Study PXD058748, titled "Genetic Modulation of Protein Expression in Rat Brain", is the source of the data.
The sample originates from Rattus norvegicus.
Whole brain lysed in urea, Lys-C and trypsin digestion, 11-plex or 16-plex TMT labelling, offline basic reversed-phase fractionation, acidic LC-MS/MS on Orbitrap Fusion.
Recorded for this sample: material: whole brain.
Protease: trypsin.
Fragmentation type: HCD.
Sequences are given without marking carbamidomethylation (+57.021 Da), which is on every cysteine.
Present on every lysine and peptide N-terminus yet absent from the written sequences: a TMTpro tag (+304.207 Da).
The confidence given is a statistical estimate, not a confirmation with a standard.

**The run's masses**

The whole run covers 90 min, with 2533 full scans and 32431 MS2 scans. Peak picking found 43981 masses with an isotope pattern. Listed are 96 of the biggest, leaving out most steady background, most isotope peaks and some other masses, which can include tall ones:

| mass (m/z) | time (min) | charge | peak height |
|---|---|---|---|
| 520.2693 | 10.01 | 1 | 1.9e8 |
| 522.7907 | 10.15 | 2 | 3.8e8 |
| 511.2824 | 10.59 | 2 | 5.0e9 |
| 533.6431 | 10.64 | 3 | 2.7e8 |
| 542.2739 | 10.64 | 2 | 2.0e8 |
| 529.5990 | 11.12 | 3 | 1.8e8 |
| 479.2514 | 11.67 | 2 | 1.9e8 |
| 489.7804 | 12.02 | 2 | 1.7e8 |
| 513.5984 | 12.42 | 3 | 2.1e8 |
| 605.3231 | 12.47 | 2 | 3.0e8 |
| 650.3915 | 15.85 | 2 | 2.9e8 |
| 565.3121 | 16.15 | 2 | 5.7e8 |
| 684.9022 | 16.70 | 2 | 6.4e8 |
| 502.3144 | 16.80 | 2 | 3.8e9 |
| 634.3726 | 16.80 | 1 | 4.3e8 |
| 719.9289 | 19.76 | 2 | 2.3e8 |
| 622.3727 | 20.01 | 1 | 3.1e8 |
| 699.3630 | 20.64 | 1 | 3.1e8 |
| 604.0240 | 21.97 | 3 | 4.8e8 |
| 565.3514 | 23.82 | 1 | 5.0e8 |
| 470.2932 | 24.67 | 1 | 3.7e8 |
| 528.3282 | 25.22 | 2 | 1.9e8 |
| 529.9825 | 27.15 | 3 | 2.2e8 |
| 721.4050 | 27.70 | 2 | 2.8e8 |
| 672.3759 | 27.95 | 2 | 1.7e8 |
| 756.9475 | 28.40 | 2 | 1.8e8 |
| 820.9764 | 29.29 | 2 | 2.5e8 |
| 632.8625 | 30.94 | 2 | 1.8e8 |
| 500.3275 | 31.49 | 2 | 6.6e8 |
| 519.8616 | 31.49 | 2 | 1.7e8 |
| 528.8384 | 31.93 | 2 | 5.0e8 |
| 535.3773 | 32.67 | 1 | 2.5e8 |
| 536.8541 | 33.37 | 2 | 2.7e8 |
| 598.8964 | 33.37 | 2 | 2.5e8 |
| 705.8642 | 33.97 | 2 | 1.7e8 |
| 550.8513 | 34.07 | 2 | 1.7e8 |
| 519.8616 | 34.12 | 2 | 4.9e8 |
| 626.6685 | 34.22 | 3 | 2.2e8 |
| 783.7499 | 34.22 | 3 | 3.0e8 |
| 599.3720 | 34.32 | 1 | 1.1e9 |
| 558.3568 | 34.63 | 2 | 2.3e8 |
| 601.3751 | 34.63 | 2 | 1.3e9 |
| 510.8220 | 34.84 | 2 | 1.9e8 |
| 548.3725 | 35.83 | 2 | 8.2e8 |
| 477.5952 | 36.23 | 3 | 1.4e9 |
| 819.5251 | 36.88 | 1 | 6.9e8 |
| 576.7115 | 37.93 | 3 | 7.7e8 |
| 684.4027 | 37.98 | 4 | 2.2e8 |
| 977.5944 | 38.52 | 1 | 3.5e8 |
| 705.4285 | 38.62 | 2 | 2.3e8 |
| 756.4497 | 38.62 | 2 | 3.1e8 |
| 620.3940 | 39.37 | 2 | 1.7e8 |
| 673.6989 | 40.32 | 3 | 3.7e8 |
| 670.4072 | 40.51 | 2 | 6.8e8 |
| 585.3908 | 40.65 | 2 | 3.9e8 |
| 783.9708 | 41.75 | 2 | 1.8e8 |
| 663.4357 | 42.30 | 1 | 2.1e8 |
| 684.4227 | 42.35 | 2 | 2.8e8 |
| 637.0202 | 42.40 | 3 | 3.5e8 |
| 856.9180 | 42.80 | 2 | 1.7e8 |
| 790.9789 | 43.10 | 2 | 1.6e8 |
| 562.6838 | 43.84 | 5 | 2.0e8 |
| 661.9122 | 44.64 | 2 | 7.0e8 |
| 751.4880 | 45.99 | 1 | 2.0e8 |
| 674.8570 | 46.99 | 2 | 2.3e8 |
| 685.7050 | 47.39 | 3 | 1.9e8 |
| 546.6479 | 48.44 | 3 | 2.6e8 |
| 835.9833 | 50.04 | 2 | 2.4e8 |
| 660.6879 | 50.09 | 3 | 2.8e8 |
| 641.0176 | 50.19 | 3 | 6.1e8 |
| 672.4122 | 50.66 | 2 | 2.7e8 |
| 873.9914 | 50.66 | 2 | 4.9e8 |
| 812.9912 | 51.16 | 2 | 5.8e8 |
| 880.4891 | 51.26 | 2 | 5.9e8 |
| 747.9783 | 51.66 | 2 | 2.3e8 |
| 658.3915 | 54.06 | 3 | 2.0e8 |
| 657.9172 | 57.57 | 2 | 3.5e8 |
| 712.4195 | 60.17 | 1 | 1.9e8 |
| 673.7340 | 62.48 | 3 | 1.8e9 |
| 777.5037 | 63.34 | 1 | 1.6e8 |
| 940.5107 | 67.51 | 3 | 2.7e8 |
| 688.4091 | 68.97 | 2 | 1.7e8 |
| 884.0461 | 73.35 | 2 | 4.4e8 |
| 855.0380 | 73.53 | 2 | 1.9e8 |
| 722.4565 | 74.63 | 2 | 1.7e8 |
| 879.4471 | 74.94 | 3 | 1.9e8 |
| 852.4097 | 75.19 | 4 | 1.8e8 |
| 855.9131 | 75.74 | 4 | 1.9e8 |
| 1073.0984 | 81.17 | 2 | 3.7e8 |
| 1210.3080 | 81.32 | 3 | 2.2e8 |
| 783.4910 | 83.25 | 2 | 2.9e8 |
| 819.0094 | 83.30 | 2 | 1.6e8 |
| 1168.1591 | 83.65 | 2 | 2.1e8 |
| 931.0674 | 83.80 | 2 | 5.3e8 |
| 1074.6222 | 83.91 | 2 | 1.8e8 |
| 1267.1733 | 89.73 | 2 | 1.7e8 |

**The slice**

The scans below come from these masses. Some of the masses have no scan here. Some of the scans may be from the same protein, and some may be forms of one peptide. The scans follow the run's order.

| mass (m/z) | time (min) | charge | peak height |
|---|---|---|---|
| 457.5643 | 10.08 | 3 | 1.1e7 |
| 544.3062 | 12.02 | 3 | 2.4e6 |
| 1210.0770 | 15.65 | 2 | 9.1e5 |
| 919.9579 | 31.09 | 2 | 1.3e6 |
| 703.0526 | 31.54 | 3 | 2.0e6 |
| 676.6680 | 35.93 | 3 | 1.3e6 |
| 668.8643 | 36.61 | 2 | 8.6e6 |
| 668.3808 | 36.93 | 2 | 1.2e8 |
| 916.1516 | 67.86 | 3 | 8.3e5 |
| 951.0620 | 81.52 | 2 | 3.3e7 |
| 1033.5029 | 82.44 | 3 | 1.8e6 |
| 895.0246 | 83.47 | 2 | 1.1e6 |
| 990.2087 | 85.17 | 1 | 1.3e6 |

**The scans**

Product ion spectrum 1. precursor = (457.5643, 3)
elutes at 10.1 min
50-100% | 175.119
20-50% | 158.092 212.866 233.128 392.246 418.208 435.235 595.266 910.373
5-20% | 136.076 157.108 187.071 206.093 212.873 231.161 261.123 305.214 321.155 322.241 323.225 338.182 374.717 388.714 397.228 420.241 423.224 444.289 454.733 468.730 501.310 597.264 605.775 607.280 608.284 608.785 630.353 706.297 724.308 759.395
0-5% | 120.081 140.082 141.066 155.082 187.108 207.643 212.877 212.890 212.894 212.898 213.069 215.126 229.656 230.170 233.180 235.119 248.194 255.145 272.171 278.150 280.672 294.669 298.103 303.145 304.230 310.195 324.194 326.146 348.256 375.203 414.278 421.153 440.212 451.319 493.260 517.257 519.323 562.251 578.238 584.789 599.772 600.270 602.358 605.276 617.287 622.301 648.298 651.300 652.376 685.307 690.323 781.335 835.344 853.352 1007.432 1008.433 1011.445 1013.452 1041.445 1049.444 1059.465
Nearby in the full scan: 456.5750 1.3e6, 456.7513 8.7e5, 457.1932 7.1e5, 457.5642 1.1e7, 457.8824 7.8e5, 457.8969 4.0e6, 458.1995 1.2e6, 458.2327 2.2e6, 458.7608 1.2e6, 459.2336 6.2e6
Matched peaks: imm Y at 136.076, y1-H2O+ at 157.108, y1-NH3+ at 158.092, y1+ at 175.119, internal-GE at 187.071, b1++ at 231.161, internal-PY-CO at 233.128, internal-PY at 261.123, tag ion at 305.214, y2-NH3+ at 321.155, b3++ at 324.194, y2+ at 338.182, b4++ at 388.714, y3-NH3+ at 418.208, internal-CPY at 421.153, y3+ at 435.235, b5++ at 468.730, b2-NH3+ at 501.310, b6++ at 517.257, y4-NH3+ at 578.238, y4+ at 595.266, b3-NH3+ at 630.353, y5-H2O+ at 706.297, y5+ at 724.308, b4-NH3+ at 759.395, y6-H2O+ at 835.344, y6+ at 853.352, y7+ at 910.373
Possible peptides: {"RGEECPYR": "99%"}

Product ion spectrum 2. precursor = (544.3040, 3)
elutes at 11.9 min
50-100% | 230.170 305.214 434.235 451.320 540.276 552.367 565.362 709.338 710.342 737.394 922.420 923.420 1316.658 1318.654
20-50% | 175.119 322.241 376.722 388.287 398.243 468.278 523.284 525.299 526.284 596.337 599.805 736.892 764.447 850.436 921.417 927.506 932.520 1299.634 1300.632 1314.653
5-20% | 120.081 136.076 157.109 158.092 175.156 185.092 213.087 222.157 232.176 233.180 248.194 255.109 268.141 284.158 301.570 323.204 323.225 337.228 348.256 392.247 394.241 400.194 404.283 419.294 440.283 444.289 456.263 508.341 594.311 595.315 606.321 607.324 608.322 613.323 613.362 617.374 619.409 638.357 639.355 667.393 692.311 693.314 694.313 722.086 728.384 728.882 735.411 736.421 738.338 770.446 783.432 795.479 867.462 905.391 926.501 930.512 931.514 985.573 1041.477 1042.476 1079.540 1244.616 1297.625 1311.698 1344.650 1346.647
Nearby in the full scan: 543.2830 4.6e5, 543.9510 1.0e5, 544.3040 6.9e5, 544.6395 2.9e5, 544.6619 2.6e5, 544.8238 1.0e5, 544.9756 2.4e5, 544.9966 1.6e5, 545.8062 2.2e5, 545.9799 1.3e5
Matched peaks: imm Y at 136.076, tag ion at 305.214, b4++ at 376.722, internal-GARD at 400.194, b5++ at 434.235, a1+ at 440.283, y1+ at 451.320, b1+ at 468.278, b2+ at 525.299, b7++ at 540.276, y2+ at 552.367, b3+ at 596.337, y3+ at 667.393, b4-NH3+ at 735.411, y4+ at 764.447, b5-NH3+ at 850.436, b5+ at 867.462, b7+ at 1079.540
Possible peptides: {"YGARDPDTK": "99%"}

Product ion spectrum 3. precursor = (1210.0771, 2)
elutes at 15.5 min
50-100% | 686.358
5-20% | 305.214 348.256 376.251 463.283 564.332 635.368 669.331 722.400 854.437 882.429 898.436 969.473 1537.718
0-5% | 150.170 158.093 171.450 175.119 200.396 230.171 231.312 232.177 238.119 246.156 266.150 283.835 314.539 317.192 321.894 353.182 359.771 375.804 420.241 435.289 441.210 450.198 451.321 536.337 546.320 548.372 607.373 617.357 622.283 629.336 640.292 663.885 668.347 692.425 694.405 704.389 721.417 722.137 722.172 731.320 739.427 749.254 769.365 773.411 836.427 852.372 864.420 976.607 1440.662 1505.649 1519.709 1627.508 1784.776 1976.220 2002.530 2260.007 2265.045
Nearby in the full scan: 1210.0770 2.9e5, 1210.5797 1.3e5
Matched peaks: y1-NH3+ at 158.093, y1+ at 175.119, y2+ at 246.156, internal-PPA at 266.150, tag ion at 305.214, y3+ at 317.192, a1+ at 348.256, internal-PPAS at 353.182, b1+ at 376.251, a2+ at 435.289, b2+ at 463.283, a3+ at 536.337, b3-H2O+ at 546.320, b3+ at 564.332, a4+ at 607.373, b4-H2O+ at 617.357, y6+ at 629.336, b4+ at 635.368, y7-H2O+ at 668.347, y7-NH3+ at 669.331, y7+ at 686.358, a5+ at 694.405, b5-H2O+ at 704.389, b5+ at 722.400, y16++ at 769.365, a6+ at 854.437, b6-H2O+ at 864.420, b6+ at 882.429, y9+ at 898.436, y10+ at 969.473, y15+ at 1440.662, y16-H2O+ at 1519.709, y16+ at 1537.718, y18+ at 1784.776
Possible peptides: {"ASTASCPPASSEAPDGPTNAAR": "99%"}

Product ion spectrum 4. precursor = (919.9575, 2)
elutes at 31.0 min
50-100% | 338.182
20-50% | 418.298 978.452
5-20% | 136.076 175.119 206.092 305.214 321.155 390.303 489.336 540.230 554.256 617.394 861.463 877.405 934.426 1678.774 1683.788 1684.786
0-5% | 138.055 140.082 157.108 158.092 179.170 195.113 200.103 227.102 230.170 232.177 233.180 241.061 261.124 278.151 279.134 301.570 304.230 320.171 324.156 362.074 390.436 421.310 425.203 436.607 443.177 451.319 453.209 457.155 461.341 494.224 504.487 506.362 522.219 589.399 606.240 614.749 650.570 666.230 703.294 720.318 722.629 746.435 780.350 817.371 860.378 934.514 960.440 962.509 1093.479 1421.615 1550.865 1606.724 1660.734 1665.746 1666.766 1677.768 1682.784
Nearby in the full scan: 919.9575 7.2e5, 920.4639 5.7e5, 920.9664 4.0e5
Matched peaks: imm Y at 136.076, y1-H2O+ at 157.108, y1-NH3+ at 158.092, y1+ at 175.119, internal-PP at 195.113, internal-AQ at 200.103, internal-PE at 227.102, tag ion at 305.214, y2-H2O+ at 320.171, y2-NH3+ at 321.155, internal-PPE at 324.156, y2+ at 338.182, a1+ at 390.303, b1+ at 418.298, internal-TPPE at 425.203, internal-EDTP at 443.177, y3+ at 453.209, a2+ at 461.341, b2+ at 489.336, internal-PPETD at 540.230, y4+ at 554.256, a3+ at 589.399, internal-PETDY at 606.240, b3+ at 617.394, internal-PPETDY at 703.294, b4+ at 746.435, y6+ at 780.350, y7-NH3+ at 860.378, b5+ at 861.463, y7+ at 877.405, a6+ at 934.514, y8-H2O+ at 960.440, b6+ at 962.509, y8+ at 978.452, y9+ at 1093.479, y12+ at 1421.615
Possible peptides: {"LAQEDTPPETDYR": "99%"}

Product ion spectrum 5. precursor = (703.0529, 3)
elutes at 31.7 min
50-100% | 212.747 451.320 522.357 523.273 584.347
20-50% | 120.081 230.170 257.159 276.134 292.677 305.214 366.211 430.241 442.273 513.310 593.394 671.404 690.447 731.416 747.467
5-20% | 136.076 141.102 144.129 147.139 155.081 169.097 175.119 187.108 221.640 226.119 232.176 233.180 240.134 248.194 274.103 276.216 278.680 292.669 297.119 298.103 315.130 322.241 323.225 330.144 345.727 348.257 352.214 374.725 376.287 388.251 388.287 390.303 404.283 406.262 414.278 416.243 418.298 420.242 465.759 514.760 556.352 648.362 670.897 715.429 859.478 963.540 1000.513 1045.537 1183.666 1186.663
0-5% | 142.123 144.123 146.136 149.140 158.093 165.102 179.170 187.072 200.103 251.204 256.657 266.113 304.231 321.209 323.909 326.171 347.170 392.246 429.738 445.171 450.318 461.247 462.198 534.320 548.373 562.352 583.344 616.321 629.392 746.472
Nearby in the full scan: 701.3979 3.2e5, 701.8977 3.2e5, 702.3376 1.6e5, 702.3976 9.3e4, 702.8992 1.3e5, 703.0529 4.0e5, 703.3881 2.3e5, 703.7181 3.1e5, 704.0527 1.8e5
Matched peaks: imm F at 120.081, internal-PA-CO at 141.102, internal-GP at 155.081, internal-PA at 169.097, internal-AD at 187.072, internal-VS at 187.108, internal-QA at 200.103, b1++ at 221.640, internal-GPA at 226.119, internal-PAA at 240.134, b2++ at 257.159, internal-SEG at 274.103, internal-FQ at 276.134, b3++ at 292.677, tag ion at 305.214, internal-QAD at 315.130, y4++ at 345.727, internal-AFQ at 347.170, b4++ at 366.211, a1+ at 414.278, b5++ at 430.241, b1+ at 442.273, y1+ at 451.320, internal-FQAD at 462.198, b6++ at 465.759, b2+ at 513.310, b7-NH3++ at 514.760, y2+ at 522.357, b7++ at 523.273, a3+ at 556.352, b3+ at 584.347, y3+ at 593.394, b9++ at 616.321, y4+ at 690.447, b4+ at 731.416, y5+ at 747.467, b5+ at 859.478, y7+ at 963.540, b7+ at 1045.537
Possible peptides: {"HAAFQADVSEGPAAK": "99%"}

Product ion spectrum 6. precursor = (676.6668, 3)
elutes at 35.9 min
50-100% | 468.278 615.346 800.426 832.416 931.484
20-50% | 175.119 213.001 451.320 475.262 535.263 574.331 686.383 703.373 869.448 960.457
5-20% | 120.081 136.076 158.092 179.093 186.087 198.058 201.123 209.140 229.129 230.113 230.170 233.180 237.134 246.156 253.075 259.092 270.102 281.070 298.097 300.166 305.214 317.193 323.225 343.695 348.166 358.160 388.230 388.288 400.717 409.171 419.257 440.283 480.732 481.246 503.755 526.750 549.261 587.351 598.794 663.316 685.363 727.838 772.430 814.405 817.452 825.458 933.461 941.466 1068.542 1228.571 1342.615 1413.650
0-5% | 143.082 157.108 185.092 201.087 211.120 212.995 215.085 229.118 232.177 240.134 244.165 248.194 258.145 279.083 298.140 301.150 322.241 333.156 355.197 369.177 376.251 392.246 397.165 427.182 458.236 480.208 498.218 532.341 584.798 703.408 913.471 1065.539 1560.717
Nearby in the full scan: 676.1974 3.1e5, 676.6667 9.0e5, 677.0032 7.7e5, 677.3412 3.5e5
Matched peaks: imm F at 120.081, imm Y at 136.076, internal-AA at 143.082, y1-H2O+ at 157.108, y1-NH3+ at 158.092, y1+ at 175.119, internal-AN at 186.087, internal-VE-CO at 201.123, internal-HV-CO at 209.140, internal-VE at 229.118, y2-NH3+ at 229.129, internal-SAA at 230.113, internal-HV at 237.134, internal-VSA-H2O at 240.134, y2+ at 246.156, internal-VSA at 258.145, internal-EE at 259.092, internal-CH-CO at 270.102, internal-CH at 298.097, y3-NH3+ at 300.166, internal-SAAA at 301.150, tag ion at 305.214, y3+ at 317.193, internal-FAN at 333.156, internal-VEE at 358.160, y4+ at 388.230, internal-CHV at 397.165, a1+ at 440.283, y5-NH3+ at 458.236, b1+ at 468.278, y5+ at 475.262, b6++ at 549.261, y6+ at 574.331, a2+ at 587.351, b7++ at 598.794, b2+ at 615.346, b8++ at 663.316, y7-H2O+ at 685.363, b3+ at 686.383, y7+ at 703.373, b9++ at 727.838, a4+ at 772.430, b4+ at 800.426, y8-H2O+ at 814.405, y8+ at 832.416, y9-H2O+ at 913.471, y9+ at 931.484, b5+ at 960.457, y10+ at 1068.542, y11+ at 1228.571, y12+ at 1342.615, y13+ at 1413.650, y14+ at 1560.717
Possible peptides: {"YFANCHVEEVSAAAR": "99%"}

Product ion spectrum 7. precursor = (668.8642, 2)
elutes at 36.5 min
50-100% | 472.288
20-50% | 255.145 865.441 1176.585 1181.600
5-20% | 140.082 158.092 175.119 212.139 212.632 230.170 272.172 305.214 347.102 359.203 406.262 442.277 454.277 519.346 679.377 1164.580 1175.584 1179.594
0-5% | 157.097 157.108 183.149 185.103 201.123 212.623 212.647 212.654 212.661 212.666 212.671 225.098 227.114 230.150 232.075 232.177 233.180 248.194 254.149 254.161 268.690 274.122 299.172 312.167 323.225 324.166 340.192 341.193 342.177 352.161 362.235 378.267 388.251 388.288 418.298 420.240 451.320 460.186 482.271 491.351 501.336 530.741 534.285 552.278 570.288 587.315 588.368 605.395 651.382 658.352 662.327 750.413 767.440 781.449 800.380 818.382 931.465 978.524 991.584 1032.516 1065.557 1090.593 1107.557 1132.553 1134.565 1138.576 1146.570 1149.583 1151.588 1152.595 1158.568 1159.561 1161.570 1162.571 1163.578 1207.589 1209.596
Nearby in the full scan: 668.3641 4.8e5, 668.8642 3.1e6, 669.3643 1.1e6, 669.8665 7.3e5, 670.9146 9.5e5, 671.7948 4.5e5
Matched peaks: y1-H2O+ at 157.108, y1-NH3+ at 158.092, y1+ at 175.119, internal-LS at 201.123, internal-CA at 232.075, y2-H2O+ at 254.161, y2-NH3+ at 255.145, y2+ at 272.172, internal-LC at 274.122, tag ion at 305.214, y3-H2O+ at 341.193, y3-NH3+ at 342.177, internal-CAD at 347.102, y3+ at 359.203, a1+ at 378.267, b1+ at 406.262, y4-H2O+ at 454.277, internal-LCAD at 460.186, y4+ at 472.288, a2+ at 491.351, b2-H2O+ at 501.336, b2+ at 519.346, y5-NH3+ at 570.288, y5+ at 587.315, a3+ at 651.382, y6+ at 658.352, b3+ at 679.377, b4+ at 750.413, y7+ at 818.382, b5+ at 865.441, y8+ at 931.465, b6+ at 978.524, b7+ at 1065.557
Possible peptides: {"TLCADLSPR": "99%"}

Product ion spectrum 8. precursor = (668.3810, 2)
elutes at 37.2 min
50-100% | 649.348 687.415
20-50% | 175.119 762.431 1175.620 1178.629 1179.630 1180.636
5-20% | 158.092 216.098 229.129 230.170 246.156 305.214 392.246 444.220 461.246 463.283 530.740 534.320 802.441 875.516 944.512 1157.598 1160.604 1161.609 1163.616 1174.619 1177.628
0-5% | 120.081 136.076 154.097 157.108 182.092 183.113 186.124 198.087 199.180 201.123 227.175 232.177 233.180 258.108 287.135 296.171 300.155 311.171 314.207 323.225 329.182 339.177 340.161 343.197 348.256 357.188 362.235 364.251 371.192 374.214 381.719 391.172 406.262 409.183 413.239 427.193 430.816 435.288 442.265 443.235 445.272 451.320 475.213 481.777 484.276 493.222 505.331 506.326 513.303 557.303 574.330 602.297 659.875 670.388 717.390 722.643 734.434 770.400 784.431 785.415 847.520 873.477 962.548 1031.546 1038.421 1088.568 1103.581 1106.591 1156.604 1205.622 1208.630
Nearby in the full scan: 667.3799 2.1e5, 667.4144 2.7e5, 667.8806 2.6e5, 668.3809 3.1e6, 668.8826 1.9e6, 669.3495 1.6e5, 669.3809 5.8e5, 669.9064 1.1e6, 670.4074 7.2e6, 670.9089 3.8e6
Matched peaks: y1-H2O+ at 157.108, y1-NH3+ at 158.092, y1+ at 175.119, internal-IS-H2O at 183.113, internal-SQ-H2O at 198.087, internal-LI-CO at 199.180, internal-IS at 201.123, internal-SQ at 216.098, internal-LI at 227.175, y2-NH3+ at 229.129, y2+ at 246.156, internal-AAD at 258.108, internal-SQA at 287.135, internal-ADL at 300.155, tag ion at 305.214, internal-ISQ-H2O at 311.171, internal-LIS at 314.207, internal-ISQ at 329.182, y3-NH3+ at 357.188, a1+ at 364.251, internal-AADL at 371.192, y3+ at 374.214, b1+ at 392.246, internal-ADLI at 413.239, a2+ at 435.288, internal-LISQ at 442.265, y4-H2O+ at 443.235, y4-NH3+ at 444.220, b2-H2O+ at 445.272, y4+ at 461.246, b2+ at 463.283, a3+ at 506.326, b3+ at 534.320, y5-NH3+ at 557.303, y5+ at 574.330, b4+ at 649.348, y6-NH3+ at 670.388, y6+ at 687.415, a5+ at 734.434, b5+ at 762.431, y7-H2O+ at 784.431, y7-NH3+ at 785.415, y7+ at 802.441, a6+ at 847.520, y8+ at 873.477, b6+ at 875.516, y9+ at 944.512, b7+ at 962.548
Possible peptides: {"SAADLISQAR": "99%"}

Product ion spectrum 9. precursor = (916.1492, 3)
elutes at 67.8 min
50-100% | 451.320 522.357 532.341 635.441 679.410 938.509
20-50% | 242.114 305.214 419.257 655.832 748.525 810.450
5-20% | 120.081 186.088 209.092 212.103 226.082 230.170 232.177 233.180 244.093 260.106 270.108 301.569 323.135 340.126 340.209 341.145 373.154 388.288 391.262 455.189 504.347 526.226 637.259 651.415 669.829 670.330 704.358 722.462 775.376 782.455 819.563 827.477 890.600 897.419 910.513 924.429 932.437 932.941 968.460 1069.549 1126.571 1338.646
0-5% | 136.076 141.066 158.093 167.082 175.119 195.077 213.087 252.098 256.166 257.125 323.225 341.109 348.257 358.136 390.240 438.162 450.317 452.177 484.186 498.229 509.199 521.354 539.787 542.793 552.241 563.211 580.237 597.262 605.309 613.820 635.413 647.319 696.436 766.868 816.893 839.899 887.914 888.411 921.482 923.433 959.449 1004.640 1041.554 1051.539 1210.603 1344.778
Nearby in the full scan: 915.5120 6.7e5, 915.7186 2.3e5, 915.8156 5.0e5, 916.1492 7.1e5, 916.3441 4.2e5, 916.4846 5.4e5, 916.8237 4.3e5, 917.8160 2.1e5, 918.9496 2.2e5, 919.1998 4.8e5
Matched peaks: imm F at 120.081, internal-NA-CO at 158.093, internal-NA at 186.088, internal-PN at 212.103, internal-NE-H2O at 226.082, internal-NE at 244.093, internal-AAI at 256.166, internal-NAA at 257.125, internal-MQ at 260.106, tag ion at 305.214, internal-EPN-H2O at 323.135, internal-NEN-H2O at 340.126, internal-EPN at 341.145, internal-NEN at 358.136, a1+ at 391.262, b1+ at 419.257, y1+ at 451.320, internal-PNEN at 455.189, a2+ at 504.347, y2+ at 522.357, internal-PNENA at 526.226, b2+ at 532.341, internal-PNENAA at 597.262, y3+ at 635.441, a3+ at 651.415, b3+ at 679.410, y4+ at 748.525, a4+ at 782.455, b4+ at 810.450, y5+ at 819.563, y6+ at 890.600, a5+ at 910.513, b5-NH3+ at 921.482, b5+ at 938.509, y7+ at 1004.640, a6+ at 1041.554, b6-H2O+ at 1051.539, b6+ at 1069.549, b7+ at 1126.571, b9-CH4SO+ at 1338.646, y10+ at 1344.778
Possible peptides: {"NLFMQMGM(+15.99)EPNENAAIIAK": "99%"}

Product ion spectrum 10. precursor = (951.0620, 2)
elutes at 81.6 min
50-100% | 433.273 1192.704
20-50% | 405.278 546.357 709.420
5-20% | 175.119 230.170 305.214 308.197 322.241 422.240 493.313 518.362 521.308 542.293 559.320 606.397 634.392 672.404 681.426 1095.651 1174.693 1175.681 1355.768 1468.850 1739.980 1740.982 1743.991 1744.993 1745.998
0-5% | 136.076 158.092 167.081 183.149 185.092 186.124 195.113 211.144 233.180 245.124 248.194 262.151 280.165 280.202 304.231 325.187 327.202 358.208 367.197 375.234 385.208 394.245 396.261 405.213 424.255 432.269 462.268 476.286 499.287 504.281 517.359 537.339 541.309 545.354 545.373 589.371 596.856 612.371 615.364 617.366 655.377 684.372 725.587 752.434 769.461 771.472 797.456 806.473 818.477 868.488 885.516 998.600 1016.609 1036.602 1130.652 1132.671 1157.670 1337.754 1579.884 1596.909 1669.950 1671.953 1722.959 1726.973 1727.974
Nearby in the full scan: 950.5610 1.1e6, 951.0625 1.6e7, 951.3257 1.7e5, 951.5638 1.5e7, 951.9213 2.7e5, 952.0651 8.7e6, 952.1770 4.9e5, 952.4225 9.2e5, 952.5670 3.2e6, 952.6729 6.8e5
Matched peaks: imm Y at 136.076, y1-NH3+ at 158.092, internal-PS-H2O at 167.081, y1+ at 175.119, internal-PI-CO at 183.149, internal-PS at 185.092, internal-PP at 195.113, internal-PI at 211.144, y2-NH3+ at 245.124, y2+ at 262.151, tag ion at 305.214, internal-PPI at 308.197, internal-PIN at 325.187, internal-INV at 327.202, y3-NH3+ at 358.208, y3+ at 375.234, internal-PSLS at 385.208, a1+ at 405.278, internal-PPIN at 422.240, internal-PINV at 424.255, b1+ at 433.273, y4+ at 462.268, a2+ at 518.362, internal-PPINV at 521.308, internal-PINVL at 537.339, y5-H2O+ at 541.309, y5-NH3+ at 542.293, b2+ at 546.357, y5+ at 559.320, y11++ at 596.856, internal-PPINVL at 634.392, y6-NH3+ at 655.377, y6+ at 672.404, a3+ at 681.426, b3+ at 709.420, y7+ at 771.472, b4+ at 806.473, y8-NH3+ at 868.488, y8+ at 885.516, y9+ at 998.600, b6+ at 1016.609, y10+ at 1095.651, b7+ at 1130.652, y11-H2O+ at 1174.693, y11-NH3+ at 1175.681, y11+ at 1192.704, y12-H2O+ at 1337.754, y12+ at 1355.768, y13+ at 1468.850
Possible peptides: {"QIYPPINVLPSLSR": "99%"}

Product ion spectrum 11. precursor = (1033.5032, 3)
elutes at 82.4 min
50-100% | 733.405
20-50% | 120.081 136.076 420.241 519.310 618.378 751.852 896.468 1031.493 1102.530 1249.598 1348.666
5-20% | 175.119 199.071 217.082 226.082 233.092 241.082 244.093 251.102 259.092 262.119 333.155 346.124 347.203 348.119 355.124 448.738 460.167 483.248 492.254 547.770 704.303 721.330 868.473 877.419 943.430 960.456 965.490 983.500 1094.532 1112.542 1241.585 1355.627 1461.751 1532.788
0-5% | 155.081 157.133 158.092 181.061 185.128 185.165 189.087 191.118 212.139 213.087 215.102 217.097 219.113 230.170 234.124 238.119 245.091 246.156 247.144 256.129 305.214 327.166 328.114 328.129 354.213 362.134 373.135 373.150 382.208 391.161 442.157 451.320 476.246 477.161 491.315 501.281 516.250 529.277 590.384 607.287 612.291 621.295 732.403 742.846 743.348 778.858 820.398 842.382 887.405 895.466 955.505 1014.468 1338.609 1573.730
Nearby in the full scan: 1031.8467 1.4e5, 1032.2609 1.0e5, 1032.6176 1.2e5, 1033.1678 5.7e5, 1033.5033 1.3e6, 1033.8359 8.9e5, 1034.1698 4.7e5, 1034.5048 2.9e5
Matched peaks: imm F at 120.081, imm Y at 136.076, internal-AI-CO at 157.133, y1-NH3+ at 158.092, y1+ at 175.119, internal-AI at 185.128, internal-SE-CO at 189.087, internal-FA-CO at 191.118, internal-SE-H2O at 199.071, internal-VD at 215.102, internal-SE at 217.082, internal-FA at 219.113, internal-EN-H2O at 226.082, internal-YS-H2O at 233.092, internal-NF-CO at 234.124, internal-EE-H2O at 241.082, internal-EN at 244.093, y2+ at 246.156, internal-VF at 247.144, internal-YS at 251.102, internal-EE at 259.092, internal-NF at 262.119, tag ion at 305.214, internal-SEE-H2O at 328.114, internal-NFA at 333.155, internal-SEE at 346.124, y3+ at 347.203, internal-EEN-H2O at 355.124, internal-EEN at 373.135, internal-ENF-H2O at 373.150, internal-ENF at 391.161, b1+ at 420.241, internal-SEEN at 460.167, y4+ at 476.246, a2+ at 491.315, b2+ at 519.310, a3+ at 590.384, y5+ at 607.287, b3+ at 618.378, y6-NH3+ at 704.303, y6+ at 721.330, b4+ at 733.405, y7+ at 820.398, a5+ at 868.473, y8+ at 877.419, b5+ at 896.468, a6+ at 955.505, y9-CH4SO+ at 960.456, b6-H2O+ at 965.490, b6+ at 983.500, y10-CH4SO+ at 1031.493, b7-H2O+ at 1094.532, y11-CH4SO+ at 1102.530, b7+ at 1112.542, b8+ at 1241.585, y12-CH4SO+ at 1249.598, b9-NH3+ at 1338.609, y13-CH4SO+ at 1348.666, b9+ at 1355.627, y14-CH4SO+ at 1461.751, y15-CH4SO+ at 1532.788, b11+ at 1573.730
Possible peptides: {"DVVDYSEENFAIVFAAM(+15.99)GVNMETAR": "90%"}

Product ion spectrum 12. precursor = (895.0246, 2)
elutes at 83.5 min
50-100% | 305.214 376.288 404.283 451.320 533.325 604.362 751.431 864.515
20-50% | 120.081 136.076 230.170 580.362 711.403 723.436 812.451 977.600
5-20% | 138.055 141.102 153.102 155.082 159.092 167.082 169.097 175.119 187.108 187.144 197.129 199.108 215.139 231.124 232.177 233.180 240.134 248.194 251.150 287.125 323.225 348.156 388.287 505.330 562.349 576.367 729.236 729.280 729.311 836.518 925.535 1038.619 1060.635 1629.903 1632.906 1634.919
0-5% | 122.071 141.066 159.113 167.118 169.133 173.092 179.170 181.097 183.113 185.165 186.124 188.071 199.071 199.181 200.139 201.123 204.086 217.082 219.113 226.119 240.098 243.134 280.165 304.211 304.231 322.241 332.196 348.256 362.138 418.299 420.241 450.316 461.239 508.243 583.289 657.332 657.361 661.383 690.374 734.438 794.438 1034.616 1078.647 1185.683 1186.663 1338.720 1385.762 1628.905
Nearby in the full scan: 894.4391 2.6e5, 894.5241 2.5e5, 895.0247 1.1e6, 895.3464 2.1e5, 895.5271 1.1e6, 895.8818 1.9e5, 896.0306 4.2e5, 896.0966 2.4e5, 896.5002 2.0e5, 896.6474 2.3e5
Matched peaks: imm F at 120.081, internal-IT-CO at 187.144, internal-IT-H2O at 197.129, internal-IT at 215.139, internal-AF at 219.113, tag ion at 305.214, internal-AFL at 332.196, internal-EAF at 348.156, internal-TME at 362.138, a1+ at 376.288, b1+ at 404.283, y1+ at 451.320, internal-EAFL at 461.239, a2+ at 505.330, b2+ at 533.325, y2-H2O+ at 562.349, a3+ at 576.367, y2+ at 580.362, b3+ at 604.362, y3+ at 711.403, a4+ at 723.436, b4+ at 751.431, y4-H2O+ at 794.438, y4+ at 812.451, a5+ at 836.518, b5+ at 864.515, y5+ at 925.535, b6+ at 977.600, y6+ at 1038.619, b7-H2O+ at 1060.635, b7+ at 1078.647, y7+ at 1185.683, b9+ at 1338.720, y9+ at 1385.762
Possible peptides: {"VEAFLITMEK": "99%"}

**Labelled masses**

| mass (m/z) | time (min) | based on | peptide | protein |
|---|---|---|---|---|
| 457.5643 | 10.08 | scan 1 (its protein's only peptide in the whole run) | RGEECPYR | Rbm22 (rests on one peptide) |
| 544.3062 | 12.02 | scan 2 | YGARDPDTK | Gria1 |
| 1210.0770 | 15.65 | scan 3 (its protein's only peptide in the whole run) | ASTASCPPASSEAPDGPTNAAR | Pitpnm1 (rests on one peptide) |
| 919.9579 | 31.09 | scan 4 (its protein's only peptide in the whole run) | LAQEDTPPETDYR | Usp25 (rests on one peptide) |
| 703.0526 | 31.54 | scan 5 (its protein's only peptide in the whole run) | HAAFQADVSEGPAAK | Hsd17b8 (rests on one peptide) |
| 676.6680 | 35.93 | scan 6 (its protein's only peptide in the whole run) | YFANCHVEEVSAAAR | Dhrs13 (rests on one peptide) |
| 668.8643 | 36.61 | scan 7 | TLCADLSPR | Xpnpep1 |
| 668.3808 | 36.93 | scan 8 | SAADLISQAR | Dpysl3 |
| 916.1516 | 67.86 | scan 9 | NLFMQMGM(+15.99)EPNENAAIIAK | Ppp1r9a |
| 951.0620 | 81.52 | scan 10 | QIYPPINVLPSLSR | Atp6v1b2 |
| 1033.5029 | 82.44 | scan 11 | DVVDYSEENFAIVFAAM(+15.99)GVNMETAR | Atp6v1b2 |
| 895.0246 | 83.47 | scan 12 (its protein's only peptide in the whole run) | VEAFLITMEK | Ide (rests on one peptide) |
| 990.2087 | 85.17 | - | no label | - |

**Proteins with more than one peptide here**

- Scans 10 and 11: 2 peptides of V-type proton ATPase subunit B, brain isoform (Atp6v1b2, P62815). These scans cover residues 218-242 and 387-400 of its 511 residues.